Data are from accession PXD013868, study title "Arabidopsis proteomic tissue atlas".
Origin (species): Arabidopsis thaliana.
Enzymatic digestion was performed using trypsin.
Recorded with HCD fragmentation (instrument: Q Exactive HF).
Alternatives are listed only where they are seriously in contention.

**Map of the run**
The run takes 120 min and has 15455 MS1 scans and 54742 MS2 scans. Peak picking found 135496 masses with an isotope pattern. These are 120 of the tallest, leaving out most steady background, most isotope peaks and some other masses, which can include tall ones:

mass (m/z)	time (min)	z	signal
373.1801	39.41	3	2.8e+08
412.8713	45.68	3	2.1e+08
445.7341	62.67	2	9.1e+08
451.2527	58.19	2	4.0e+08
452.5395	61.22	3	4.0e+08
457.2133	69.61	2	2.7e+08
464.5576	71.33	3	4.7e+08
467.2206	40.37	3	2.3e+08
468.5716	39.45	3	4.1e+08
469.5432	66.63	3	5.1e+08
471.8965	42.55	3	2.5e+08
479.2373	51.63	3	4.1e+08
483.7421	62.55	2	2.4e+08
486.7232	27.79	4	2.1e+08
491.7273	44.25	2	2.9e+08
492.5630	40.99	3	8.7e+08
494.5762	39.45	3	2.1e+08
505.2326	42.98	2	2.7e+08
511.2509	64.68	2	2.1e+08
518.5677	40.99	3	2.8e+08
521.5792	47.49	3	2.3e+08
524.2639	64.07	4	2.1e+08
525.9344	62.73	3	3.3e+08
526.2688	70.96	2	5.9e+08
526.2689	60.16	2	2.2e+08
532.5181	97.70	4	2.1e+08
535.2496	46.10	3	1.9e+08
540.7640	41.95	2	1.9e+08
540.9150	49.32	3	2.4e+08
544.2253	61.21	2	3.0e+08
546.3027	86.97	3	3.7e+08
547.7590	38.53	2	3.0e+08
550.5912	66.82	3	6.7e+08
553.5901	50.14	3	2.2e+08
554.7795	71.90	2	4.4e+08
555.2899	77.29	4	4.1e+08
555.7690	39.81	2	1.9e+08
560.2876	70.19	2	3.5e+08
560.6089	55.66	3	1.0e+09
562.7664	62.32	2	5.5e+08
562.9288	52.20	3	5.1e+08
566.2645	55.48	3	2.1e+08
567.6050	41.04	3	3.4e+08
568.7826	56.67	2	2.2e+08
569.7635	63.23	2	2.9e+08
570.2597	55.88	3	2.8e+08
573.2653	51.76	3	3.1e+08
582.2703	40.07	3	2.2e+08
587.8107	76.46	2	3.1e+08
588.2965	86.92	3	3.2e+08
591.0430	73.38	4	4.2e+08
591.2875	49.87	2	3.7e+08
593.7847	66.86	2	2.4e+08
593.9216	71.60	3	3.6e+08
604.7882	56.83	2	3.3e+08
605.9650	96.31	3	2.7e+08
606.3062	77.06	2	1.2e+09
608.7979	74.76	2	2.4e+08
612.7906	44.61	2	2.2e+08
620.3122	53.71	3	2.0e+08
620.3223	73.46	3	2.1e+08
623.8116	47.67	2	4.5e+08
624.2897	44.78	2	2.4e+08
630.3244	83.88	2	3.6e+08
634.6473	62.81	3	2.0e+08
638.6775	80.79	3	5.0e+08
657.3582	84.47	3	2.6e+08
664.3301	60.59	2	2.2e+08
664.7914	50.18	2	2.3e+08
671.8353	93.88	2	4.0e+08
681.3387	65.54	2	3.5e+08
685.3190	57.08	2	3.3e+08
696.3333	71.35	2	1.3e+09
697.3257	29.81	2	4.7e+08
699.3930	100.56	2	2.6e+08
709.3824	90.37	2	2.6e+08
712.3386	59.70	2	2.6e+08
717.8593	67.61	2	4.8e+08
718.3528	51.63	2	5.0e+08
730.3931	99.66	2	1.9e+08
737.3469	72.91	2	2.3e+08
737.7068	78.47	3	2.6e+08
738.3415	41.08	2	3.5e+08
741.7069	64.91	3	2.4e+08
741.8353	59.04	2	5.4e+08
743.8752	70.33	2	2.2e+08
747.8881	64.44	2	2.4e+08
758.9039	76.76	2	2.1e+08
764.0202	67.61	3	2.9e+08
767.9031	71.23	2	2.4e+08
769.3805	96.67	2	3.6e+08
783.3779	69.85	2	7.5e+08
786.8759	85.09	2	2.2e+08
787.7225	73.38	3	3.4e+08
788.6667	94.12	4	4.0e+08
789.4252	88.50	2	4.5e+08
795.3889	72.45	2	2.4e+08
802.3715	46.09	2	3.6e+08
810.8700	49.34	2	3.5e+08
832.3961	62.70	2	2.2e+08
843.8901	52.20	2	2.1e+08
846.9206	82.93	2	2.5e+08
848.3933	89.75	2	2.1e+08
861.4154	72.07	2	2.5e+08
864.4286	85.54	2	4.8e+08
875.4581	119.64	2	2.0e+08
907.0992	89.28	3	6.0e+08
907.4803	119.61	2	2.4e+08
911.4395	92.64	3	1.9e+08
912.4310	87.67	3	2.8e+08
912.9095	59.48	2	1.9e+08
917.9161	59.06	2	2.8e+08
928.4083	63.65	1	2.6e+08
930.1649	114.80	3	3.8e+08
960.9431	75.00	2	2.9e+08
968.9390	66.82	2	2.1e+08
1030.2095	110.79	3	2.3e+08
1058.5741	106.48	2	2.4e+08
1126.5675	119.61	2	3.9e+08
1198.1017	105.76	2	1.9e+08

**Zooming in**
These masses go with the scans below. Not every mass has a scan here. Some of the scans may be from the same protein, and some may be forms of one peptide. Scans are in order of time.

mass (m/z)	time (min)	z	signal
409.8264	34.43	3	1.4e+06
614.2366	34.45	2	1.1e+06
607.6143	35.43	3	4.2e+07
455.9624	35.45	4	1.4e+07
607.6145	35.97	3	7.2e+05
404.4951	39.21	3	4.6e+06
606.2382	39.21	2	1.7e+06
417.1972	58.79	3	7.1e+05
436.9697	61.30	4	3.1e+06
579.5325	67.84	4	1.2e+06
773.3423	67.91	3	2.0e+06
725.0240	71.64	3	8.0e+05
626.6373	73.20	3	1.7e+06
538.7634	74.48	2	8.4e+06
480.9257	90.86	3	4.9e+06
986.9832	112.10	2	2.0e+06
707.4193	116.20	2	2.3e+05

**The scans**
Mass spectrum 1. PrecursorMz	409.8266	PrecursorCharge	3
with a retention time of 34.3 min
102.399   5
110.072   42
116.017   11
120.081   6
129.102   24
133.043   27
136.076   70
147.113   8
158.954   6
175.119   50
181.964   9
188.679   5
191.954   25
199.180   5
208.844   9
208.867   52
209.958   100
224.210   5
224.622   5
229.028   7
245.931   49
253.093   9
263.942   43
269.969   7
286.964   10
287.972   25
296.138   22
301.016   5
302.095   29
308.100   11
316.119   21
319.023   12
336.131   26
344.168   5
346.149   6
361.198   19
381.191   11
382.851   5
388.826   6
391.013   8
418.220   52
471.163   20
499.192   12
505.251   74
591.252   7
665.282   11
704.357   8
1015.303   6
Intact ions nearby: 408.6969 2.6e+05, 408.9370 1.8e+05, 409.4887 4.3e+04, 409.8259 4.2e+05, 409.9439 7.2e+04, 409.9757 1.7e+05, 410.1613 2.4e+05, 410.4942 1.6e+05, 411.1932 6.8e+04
Annotation: 175.119: y(1); 361.198: y(2); 418.220: y(3); 505.251: y(4); 665.282: y(5); 344.168: y(2)-NH3; 336.131: b(3)-CH4SO; 499.192: b(4)-CH4SO; 110.072: imm. H; 133.043: imm. C(cam); 136.076: imm. Y
Possible identities:
#1 M(+15.99)DHYC(+57.02)SGWR - 99%

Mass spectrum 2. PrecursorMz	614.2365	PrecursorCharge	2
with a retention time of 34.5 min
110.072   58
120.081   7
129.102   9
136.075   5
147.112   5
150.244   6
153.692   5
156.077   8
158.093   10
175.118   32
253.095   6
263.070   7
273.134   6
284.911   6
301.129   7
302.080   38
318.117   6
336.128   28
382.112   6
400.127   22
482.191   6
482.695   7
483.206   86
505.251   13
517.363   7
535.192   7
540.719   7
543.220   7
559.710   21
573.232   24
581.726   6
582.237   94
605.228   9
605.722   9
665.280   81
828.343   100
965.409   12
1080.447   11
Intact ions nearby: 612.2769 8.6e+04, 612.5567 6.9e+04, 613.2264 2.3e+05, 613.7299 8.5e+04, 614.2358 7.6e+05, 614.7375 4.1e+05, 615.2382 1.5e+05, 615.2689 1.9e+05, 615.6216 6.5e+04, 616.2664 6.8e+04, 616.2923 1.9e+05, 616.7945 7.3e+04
Same neutral mass as scan 1, in a different charge state and at about the same time. The peaks in common include that scan's y(1), y(4) and y(5).
Annotation: 175.118: y(1); 505.251: y(4); 665.280: y(5); 828.343: y(6); 965.409: y(7); 483.206: y(7)^2+; 540.719: y(8)^2+; 263.070: b(2); 400.127: b(3); 158.093: y(1)-NH3; 336.128: b(3)-CH4SO; 382.112: b(3)-H2O; 582.237: p-CH4SO^2+; 605.228: p-H2O^2+; 605.722: p-NH3^2+; 253.095: internal-DH; 273.134: internal-HY-CO; 301.129: internal-HY; 110.072: imm. H; 136.075: imm. Y
Possible identities:
#1 M(+15.99)DHYC(+57.02)SGWR - 99%

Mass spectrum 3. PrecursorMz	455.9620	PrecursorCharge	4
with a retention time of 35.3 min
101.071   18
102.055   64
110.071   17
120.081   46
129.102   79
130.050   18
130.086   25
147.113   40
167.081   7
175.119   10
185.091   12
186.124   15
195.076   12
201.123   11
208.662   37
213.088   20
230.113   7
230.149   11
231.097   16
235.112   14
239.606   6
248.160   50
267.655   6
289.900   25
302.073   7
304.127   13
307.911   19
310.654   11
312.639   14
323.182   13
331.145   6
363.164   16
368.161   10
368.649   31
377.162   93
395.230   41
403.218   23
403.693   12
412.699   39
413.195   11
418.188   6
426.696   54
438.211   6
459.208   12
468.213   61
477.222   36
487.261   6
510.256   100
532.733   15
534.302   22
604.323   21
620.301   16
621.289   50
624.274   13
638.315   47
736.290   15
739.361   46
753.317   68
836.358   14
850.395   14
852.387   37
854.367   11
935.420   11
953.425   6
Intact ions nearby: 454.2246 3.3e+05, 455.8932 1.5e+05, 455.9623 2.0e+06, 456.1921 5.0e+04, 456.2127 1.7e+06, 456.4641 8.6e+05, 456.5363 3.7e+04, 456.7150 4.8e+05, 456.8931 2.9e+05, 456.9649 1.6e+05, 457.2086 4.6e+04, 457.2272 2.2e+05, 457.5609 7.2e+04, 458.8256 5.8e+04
Annotation: 147.113: y(1); 248.160: y(2); 395.230: y(3); 510.256: y(4); 638.315: y(5); 739.361: y(6); 186.124: b(2); 323.182: b(3); 438.211: b(4); 624.274: b(6); 312.639: b(6)^2+; 753.317: b(7); 377.162: b(7)^2+; 852.387: b(8); 426.696: b(8)^2+; 953.425: b(9); 477.222: b(9)^2+; 129.102: y(1)-H2O; 130.086: y(1)-NH3; 230.149: y(2)-H2O; 620.301: y(5)-H2O; 621.289: y(5)-NH3; 310.654: y(5)-H2O^2+; 850.395: y(7)-H2O; 239.606: b(5)-NH3^2+; 304.127: b(6)-NH3^2+; 736.290: b(7)-NH3; 368.161: b(7)-H2O^2+; 368.649: b(7)-NH3^2+; 418.188: b(8)-NH3^2+; 935.420: b(9)-H2O; 468.213: b(9)-H2O^2+; 532.733: b(10)-H2O^2+; 201.123: internal-VT; 213.088: internal-TE-H2O; 230.113: internal-TQ; 231.097: internal-TE; 459.208: internal-EEVT; 101.071: imm. Q; 102.055: imm. E; 110.071: imm. H; 120.081: imm. F
Possible identities:
#1 KGHDGEEVTETQDFTK - 99%

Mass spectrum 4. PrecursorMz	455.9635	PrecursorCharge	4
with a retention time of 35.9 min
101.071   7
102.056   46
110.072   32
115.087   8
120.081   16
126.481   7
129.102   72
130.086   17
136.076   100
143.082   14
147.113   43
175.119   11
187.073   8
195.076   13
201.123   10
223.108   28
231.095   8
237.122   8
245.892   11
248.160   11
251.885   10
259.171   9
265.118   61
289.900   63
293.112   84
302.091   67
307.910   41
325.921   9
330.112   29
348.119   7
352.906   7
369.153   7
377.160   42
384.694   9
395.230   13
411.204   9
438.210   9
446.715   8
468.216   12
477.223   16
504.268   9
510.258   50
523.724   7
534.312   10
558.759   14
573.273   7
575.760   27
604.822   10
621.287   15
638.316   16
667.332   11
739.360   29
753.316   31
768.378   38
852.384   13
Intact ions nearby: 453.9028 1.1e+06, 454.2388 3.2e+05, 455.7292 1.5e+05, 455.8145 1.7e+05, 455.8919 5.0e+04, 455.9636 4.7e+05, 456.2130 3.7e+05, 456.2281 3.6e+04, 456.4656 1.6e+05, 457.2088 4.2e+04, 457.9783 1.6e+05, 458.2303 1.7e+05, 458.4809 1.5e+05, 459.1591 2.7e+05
Same precursor as scan 3. The peaks in common include scan 3's b(8), b(9)^2+, y(1), y(2), y(3), y(4), y(5) and y(6).
Annotation: 147.113: y(1); 248.160: y(2); 395.230: y(3); 510.258: y(4); 638.316: y(5); 739.360: y(6); 438.210: b(4); 753.316: b(7); 377.160: b(7)^2+; 852.384: b(8); 477.223: b(9)^2+; 129.102: y(1)-H2O; 130.086: y(1)-NH3; 621.287: y(5)-NH3; 468.216: b(9)-H2O^2+; 101.071: imm. Q; 102.056: imm. E; 110.072: imm. H; 120.081: imm. F
Possible identities:
#1 KGHDGEEVTETQDFTK - 99%

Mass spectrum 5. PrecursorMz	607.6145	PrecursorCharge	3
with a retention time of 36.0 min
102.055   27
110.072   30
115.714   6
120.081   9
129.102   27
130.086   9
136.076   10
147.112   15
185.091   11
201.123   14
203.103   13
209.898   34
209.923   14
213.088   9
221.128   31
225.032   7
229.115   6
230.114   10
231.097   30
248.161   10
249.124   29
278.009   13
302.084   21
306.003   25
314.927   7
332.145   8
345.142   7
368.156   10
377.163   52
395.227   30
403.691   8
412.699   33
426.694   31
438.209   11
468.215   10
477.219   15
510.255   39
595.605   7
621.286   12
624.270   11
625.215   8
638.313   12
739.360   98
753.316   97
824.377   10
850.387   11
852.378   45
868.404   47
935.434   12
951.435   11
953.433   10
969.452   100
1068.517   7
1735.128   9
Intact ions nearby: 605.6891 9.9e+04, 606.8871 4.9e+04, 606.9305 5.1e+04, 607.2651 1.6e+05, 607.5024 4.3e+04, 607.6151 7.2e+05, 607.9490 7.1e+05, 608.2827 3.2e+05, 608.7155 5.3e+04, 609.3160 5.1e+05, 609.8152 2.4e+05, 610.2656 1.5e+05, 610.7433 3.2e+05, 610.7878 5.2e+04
The same neutral mass as scan 3, in a different charge state. The peaks in common include that scan's b(9), b(9)^2+, y(1), y(2), y(3), y(4), y(5) and y(6).
Annotation: 147.112: y(1); 248.161: y(2); 395.227: y(3); 510.255: y(4); 638.313: y(5); 739.360: y(6); 868.404: y(7); 969.452: y(8); 1068.517: y(9); 438.209: b(4); 624.270: b(6); 753.316: b(7); 377.163: b(7)^2+; 852.378: b(8); 426.694: b(8)^2+; 953.433: b(9); 477.219: b(9)^2+; 129.102: y(1)-H2O; 130.086: y(1)-NH3; 621.286: y(5)-NH3; 850.387: y(7)-H2O; 951.435: y(8)-H2O; 368.156: b(7)-H2O^2+; 935.434: b(9)-H2O; 468.215: b(9)-H2O^2+; 201.123: internal-VT; 203.103: internal-TE-CO; 213.088: internal-TE-H2O; 221.128: internal-FT-CO; 230.114: internal-TQ; 231.097: internal-TE; 249.124: internal-FT; 332.145: internal-TET; 345.142: internal-TQD; 102.055: imm. E; 110.072: imm. H; 120.081: imm. F
Possible identities:
#1 KGHDGEEVTETQDFTK - 99%

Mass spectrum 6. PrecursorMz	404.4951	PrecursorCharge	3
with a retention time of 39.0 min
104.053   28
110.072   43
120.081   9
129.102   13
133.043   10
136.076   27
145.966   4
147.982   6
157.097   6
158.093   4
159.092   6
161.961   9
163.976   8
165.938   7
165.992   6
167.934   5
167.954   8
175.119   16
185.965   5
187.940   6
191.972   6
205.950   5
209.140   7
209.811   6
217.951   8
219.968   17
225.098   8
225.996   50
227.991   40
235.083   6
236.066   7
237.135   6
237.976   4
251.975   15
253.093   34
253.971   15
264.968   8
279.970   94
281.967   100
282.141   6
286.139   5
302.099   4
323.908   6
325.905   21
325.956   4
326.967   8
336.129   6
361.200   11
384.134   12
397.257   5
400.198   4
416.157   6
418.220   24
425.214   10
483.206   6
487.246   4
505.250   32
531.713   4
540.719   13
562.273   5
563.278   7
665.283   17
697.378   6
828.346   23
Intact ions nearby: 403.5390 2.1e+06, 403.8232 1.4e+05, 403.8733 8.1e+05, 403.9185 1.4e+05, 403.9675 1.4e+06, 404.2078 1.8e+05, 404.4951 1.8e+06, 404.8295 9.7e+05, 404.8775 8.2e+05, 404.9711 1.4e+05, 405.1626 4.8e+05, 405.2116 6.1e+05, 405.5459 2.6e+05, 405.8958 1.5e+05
Against scan 1, this peptide measures about 15.99 Da lighter. Shared peaks include scan 1's y(1), y(2), y(3), y(4) and y(5).
Annotation: 175.119: y(1); 361.200: y(2); 418.220: y(3); 505.250: y(4); 665.283: y(5); 828.346: y(6); 483.206: y(7)^2+; 540.719: y(8)^2+; 384.134: b(3); 158.093: y(1)-NH3; 487.246: y(4)-H2O; 531.713: y(8)-H2O^2+; 416.157: internal-DHY; 104.053: imm. M; 110.072: imm. H; 133.043: imm. C(cam); 136.076: imm. Y; 159.092: imm. W
Possible identities:
#1 MDHYC(+57.02)SGWR - 99%

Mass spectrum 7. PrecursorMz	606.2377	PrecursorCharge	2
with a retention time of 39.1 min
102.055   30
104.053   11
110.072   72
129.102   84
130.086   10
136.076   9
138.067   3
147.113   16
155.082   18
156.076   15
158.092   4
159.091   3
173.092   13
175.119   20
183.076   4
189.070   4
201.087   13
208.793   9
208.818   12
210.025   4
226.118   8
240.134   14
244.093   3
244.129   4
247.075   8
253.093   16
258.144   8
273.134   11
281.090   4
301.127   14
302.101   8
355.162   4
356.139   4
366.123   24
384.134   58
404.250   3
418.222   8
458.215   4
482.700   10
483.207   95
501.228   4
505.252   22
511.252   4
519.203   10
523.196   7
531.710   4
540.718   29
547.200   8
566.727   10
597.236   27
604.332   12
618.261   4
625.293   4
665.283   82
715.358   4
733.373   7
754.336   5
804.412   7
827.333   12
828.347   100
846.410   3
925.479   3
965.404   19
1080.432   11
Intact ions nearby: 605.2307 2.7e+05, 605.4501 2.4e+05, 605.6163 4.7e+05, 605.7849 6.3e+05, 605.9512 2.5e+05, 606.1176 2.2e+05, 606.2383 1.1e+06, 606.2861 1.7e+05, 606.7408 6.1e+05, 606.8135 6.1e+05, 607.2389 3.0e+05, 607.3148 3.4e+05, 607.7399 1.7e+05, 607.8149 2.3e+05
Same neutral mass as scan 6, at another charge and at about the same time. The peaks in common include that scan's b(3), y(1), y(3), y(4), y(5), y(6), y(7)^2+ and y(8)^2+.
Annotation: 175.119: y(1); 418.222: y(3); 505.252: y(4); 665.283: y(5); 828.347: y(6); 965.404: y(7); 483.207: y(7)^2+; 1080.432: y(8); 540.718: y(8)^2+; 247.075: b(2); 384.134: b(3); 547.200: b(4); 158.092: y(1)-NH3; 531.710: y(8)-H2O^2+; 366.123: b(3)-H2O; 356.139: a(3); 519.203: a(4); 597.236: p-H2O^2+; 253.093: internal-DH; 104.053: imm. M; 110.072: imm. H; 136.076: imm. Y; 159.091: imm. W
Possible identities:
#1 MDHYC(+57.02)SGWR - 99%

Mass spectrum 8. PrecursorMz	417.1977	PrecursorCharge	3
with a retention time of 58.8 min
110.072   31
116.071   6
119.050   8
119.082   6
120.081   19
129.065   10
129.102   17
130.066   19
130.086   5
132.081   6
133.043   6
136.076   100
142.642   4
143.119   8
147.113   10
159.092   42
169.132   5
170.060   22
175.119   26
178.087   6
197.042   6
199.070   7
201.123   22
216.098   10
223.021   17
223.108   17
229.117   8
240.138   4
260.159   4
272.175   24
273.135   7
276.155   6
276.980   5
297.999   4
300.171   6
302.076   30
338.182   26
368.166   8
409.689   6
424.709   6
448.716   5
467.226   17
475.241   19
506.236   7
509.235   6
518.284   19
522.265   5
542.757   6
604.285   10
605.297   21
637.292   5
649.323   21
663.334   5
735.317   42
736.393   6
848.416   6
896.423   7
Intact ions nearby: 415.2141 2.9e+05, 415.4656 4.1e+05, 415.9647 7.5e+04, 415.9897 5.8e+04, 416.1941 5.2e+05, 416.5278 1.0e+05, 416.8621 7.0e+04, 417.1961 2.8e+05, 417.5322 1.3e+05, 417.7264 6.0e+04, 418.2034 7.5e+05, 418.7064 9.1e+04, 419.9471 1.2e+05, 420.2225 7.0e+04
Annotation: 175.119: y(1); 338.182: y(2); 467.226: y(3); 604.285: y(4); 368.166: y(5)^2+; 848.416: y(6); 424.709: y(6)^2+; 216.098: b(2); 509.235: y(7)-NH3^2+; 199.070: b(2)-NH3; 272.175: internal-WI-CO; 300.171: internal-WI; 110.072: imm. H; 136.076: imm. Y; 159.092: imm. W
Possible identities:
#1 TNWIMHEYR - 99%

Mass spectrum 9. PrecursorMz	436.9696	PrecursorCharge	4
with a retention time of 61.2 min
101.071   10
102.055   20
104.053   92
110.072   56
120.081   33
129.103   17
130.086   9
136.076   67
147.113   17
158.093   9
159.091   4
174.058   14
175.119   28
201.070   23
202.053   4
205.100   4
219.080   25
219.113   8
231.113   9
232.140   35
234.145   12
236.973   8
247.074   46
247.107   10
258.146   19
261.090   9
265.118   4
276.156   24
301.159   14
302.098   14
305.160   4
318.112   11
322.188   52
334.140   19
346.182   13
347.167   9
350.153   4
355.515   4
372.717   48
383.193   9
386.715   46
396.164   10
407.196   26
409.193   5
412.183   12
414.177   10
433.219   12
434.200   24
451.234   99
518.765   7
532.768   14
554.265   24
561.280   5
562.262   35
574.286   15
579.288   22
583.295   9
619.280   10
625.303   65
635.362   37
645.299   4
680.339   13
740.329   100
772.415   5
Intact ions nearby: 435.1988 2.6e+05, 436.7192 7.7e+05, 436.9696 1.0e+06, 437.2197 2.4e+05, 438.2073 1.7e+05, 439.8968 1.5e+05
Annotation: 175.119: y(1); 322.188: y(2); 451.234: y(3); 579.288: y(4); 680.339: y(5); 409.193: b(3); 205.100: b(3)^2+; 635.362: b(5); 772.415: b(6); 386.715: b(6)^2+; 258.146: b(6)^3+; 301.159: b(7)^3+; 532.768: b(8)^2+; 355.515: b(8)^3+; 583.295: b(9)^2+; 158.093: y(1)-NH3; 305.160: y(2)-NH3; 433.219: y(3)-H2O; 434.200: y(3)-NH3; 561.280: y(4)-H2O; 562.262: y(4)-NH3; 276.156: b(2)-H2O; 574.286: b(9)-H2O^2+; 247.107: internal-YT-H2O; 265.118: internal-YT; 101.071: imm. Q; 102.055: imm. E; 110.072: imm. H; 120.081: imm. F; 136.076: imm. Y
Possible identities:
#1 HRDILHEYTQEFR as its M+1 isotope - 99%

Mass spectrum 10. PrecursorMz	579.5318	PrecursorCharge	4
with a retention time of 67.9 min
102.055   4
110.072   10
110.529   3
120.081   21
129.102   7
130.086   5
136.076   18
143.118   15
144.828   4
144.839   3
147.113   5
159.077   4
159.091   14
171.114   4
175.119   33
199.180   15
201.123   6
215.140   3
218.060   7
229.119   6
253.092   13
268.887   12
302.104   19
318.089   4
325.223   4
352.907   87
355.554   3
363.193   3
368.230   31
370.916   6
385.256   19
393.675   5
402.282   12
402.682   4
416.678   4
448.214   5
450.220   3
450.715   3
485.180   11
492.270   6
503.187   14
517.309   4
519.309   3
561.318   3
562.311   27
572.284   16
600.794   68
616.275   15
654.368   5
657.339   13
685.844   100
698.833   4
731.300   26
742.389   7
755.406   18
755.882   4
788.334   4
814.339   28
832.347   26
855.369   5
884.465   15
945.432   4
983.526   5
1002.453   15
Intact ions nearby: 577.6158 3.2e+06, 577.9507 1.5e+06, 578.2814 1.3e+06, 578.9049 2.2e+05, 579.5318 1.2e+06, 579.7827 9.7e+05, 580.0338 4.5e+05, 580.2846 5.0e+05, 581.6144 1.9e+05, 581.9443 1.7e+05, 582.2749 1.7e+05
Annotation: 175.119: y(1); 402.282: y(3); 517.309: y(4); 654.368: y(5); 884.465: y(7); 983.526: y(8); 492.270: y(8)^2+; 572.284: y(9)^2+; 600.794: y(10)^2+; 657.339: y(11)^2+; 685.844: y(12)^2+; 742.389: y(13)^2+; 253.092: b(2); 503.187: b(4); 616.275: b(5); 731.300: b(6); 832.347: b(7); 416.678: b(7)^2+; 945.432: b(8); 1002.453: b(9); 385.256: y(3)-NH3; 485.180: b(4)-H2O; 814.339: b(7)-H2O; 143.118: internal-IG-CO; 171.114: internal-IG; 201.123: internal-ID-CO; 215.140: internal-TI; 218.060: internal-GC(+57.02); 229.119: internal-ID; 102.055: imm. E; 110.072: imm. H; 136.076: imm. Y
Possible identities:
#1 DHSYIDTIGLGC(+57.02)VETHDKVR - 99%

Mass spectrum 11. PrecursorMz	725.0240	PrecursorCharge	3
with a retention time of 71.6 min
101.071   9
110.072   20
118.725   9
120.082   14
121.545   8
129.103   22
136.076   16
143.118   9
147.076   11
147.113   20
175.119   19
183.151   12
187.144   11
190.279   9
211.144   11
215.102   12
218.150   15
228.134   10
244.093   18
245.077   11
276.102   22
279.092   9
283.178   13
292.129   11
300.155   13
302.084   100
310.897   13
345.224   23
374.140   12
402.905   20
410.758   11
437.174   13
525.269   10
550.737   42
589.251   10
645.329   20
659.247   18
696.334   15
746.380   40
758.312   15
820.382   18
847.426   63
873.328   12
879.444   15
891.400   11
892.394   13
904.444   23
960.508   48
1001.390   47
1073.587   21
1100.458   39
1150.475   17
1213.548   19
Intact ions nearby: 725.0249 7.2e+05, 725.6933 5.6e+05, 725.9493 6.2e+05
Annotation: 175.119: y(1); 345.224: y(3); 645.329: y(6); 746.380: y(7); 847.426: y(8); 960.508: y(9); 1073.587: y(10); 659.247: b(6); 758.312: b(7); 873.328: b(8); 437.174: b(8)^2+; 1001.390: b(9); 1100.458: b(10); 550.737: b(10)^2+; 1213.548: b(11); 215.102: internal-VD; 228.134: internal-QV; 244.093: internal-DQ; 101.071: imm. Q; 110.072: imm. H
Possible identities:
#1 HSETGM(+15.99)VDQVLLTTNADGLR - 99%

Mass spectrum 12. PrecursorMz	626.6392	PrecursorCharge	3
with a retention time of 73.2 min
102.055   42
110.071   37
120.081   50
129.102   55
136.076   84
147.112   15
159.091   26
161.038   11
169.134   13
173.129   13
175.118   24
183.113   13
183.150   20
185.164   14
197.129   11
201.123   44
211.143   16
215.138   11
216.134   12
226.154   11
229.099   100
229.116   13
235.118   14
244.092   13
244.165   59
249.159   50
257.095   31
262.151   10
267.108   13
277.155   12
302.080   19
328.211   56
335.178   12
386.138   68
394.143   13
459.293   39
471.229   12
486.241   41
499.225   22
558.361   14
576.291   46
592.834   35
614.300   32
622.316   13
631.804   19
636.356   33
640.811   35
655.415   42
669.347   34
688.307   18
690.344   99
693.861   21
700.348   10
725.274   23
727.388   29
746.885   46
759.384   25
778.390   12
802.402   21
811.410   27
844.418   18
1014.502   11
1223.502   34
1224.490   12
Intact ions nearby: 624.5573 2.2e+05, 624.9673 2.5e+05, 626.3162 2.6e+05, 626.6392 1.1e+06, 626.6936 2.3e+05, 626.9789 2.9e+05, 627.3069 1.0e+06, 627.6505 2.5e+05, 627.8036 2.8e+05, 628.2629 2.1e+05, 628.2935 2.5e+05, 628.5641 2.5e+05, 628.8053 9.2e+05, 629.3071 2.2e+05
Annotation: 147.112: y(1); 244.165: y(2); 459.293: y(4); 558.361: y(5); 655.415: y(6); 328.211: y(6)^2+; 1014.502: y(9); 576.291: y(10)^2+; 640.811: y(11)^2+; 690.344: y(12)^2+; 746.885: y(13)^2+; 811.410: y(14)^2+; 257.095: b(2); 386.138: b(3); 499.225: b(4); 1223.502: b(10); 129.102: y(1)-H2O; 226.154: y(2)-H2O; 631.804: y(11)-H2O^2+; 802.402: y(14)-H2O^2+; 229.099: a(2); 471.229: a(4); 169.134: internal-PV-CO; 197.129: internal-PV; 201.123: internal-VE-CO; 216.134: internal-SK; 229.116: internal-VE; 267.108: internal-EH; 102.055: imm. E; 110.071: imm. H
Possible identities:
#1 C(+39.99)IEIVEHEDDPVSKPK - 75%

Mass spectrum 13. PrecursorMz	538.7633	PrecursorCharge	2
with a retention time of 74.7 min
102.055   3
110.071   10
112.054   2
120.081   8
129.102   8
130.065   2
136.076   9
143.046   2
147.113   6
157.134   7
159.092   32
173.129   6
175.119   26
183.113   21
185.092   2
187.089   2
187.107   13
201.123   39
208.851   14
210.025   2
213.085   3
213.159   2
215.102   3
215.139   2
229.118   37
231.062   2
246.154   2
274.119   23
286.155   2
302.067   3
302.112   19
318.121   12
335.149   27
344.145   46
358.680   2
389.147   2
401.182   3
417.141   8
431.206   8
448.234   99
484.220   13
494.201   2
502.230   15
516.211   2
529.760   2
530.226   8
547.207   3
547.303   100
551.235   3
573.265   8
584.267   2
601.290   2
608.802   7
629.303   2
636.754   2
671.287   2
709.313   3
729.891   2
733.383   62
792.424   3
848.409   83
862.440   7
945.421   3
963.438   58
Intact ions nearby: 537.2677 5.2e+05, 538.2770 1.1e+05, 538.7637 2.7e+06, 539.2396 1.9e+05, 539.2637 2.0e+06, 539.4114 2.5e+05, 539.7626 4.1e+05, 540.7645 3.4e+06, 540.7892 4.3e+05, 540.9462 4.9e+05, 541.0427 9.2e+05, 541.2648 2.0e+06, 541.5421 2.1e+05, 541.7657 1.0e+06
Annotation: 175.119: y(1); 335.149: y(2); 448.234: y(3); 547.303: y(4); 733.383: y(5); 848.409: y(6); 963.438: y(7); 229.118: b(2); 344.145: b(3); 530.226: b(4); 318.121: y(2)-NH3; 431.206: y(3)-NH3; 358.680: y(5)-NH3^2+; 945.421: y(7)-H2O; 201.123: a(2); 502.230: a(4); 529.760: p-H2O^2+; 213.159: internal-VL; 231.062: internal-DD; 274.119: internal-DW-CO; 286.155: internal-WV; 302.112: internal-DW; 401.182: internal-DWV; 417.141: internal-DDW; 516.211: internal-DDWV; 159.092: imm. W
Possible identities:
#1 LDDWVLC(+57.02)R - 99%

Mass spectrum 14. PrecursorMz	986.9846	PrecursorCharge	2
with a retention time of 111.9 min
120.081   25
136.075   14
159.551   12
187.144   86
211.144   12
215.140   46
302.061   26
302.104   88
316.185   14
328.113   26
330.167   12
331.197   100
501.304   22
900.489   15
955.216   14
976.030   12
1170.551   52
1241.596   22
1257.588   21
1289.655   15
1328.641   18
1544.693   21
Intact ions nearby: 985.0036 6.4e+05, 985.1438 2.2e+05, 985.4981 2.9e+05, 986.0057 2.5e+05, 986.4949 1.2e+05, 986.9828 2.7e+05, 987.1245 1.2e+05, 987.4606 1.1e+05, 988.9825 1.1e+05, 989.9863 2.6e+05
Annotation: 331.197: y(3); 501.304: y(5); 1170.551: y(10); 1241.596: y(11); 1544.693: y(14); 215.140: b(2); 316.185: b(3); 187.144: a(2); 211.144: internal-LP; 330.167: internal-TLD; 120.081: imm. F
Possible identities:
#1 TLTLDTSAFMDEFGLPSK - 90%

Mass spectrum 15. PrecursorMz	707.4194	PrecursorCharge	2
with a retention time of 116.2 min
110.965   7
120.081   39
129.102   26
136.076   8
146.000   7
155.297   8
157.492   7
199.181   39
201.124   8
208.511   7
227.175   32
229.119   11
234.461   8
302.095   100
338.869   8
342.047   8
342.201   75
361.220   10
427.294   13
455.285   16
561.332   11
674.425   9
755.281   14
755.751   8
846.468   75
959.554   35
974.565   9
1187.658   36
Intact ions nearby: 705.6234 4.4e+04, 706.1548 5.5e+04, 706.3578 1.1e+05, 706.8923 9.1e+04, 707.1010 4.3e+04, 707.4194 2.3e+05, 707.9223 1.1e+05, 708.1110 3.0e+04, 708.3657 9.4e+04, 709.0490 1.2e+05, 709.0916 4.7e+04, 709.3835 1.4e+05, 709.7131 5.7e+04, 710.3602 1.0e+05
Annotation: 361.220: y(3); 561.332: y(5); 674.425: y(6); 846.468: y(8); 959.554: y(9); 1187.658: y(11); 227.175: b(2); 342.201: b(3); 455.285: b(4); 199.181: a(2); 201.124: internal-LS; 229.119: internal-LD
Possible identities:
#1 ILDLIGDLSLVSR - 99%

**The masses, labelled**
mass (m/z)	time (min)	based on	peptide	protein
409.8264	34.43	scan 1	M(+15.99)DHYC(+57.02)SGWR	F13M7.11
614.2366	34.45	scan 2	M(+15.99)DHYC(+57.02)SGWR	F13M7.11
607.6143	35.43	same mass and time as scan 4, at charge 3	KGHDGEEVTETQDFTK	NRPB2
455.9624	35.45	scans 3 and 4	KGHDGEEVTETQDFTK	NRPB2
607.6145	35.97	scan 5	KGHDGEEVTETQDFTK	NRPB2
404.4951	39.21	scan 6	MDHYC(+57.02)SGWR	F13M7.11
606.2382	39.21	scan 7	MDHYC(+57.02)SGWR	F13M7.11
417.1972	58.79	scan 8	TNWIMHEYR	NAC019 (or a close relative)
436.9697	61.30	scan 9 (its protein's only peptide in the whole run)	HRDILHEYTQEFR as its M+1 isotope	GOS12 (rests on one peptide)
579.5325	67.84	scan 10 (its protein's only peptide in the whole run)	DHSYIDTIGLGC(+57.02)VETHDKVR	RH48 (rests on one peptide)
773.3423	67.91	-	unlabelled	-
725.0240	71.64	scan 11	HSETGM(+15.99)VDQVLLTTNADGLR	NRPB2
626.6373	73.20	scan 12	C(+39.99)IEIVEHEDDPVSKPK (uncertain)	F13M7.11, if the peptide is right
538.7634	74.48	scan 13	LDDWVLC(+57.02)R	NAC019 (or a close relative)
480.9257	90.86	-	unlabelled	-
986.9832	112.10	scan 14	TLTLDTSAFMDEFGLPSK	F13M7.11
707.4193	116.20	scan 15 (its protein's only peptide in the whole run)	ILDLIGDLSLVSR	LPXC2 (rests on one peptide)

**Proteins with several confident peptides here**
- Scans 1, 2, 6, 7 and 14: 2 peptides of Protein arginine methyltransferase NDUFAF7 (F13M7.11, Q9MAT8). These scans cover residues 408-416 and 433-450 of its 479 residues. Scan 12 may belong here too.
- Scans 3, 4, 5 and 11: 2 peptides of DNA-directed RNA polymerase II subunit 2 (NRPB2, P38420). These scans cover residues 137-152 and 904-923 of its 1188 residues.
- Scans 8 and 13: 2 peptides of NAC domain-containing protein 19 (NAC019, Q9C932). These scans cover residues 130-138 and 151-158 of its 317 residues. Each could also come from a close relative.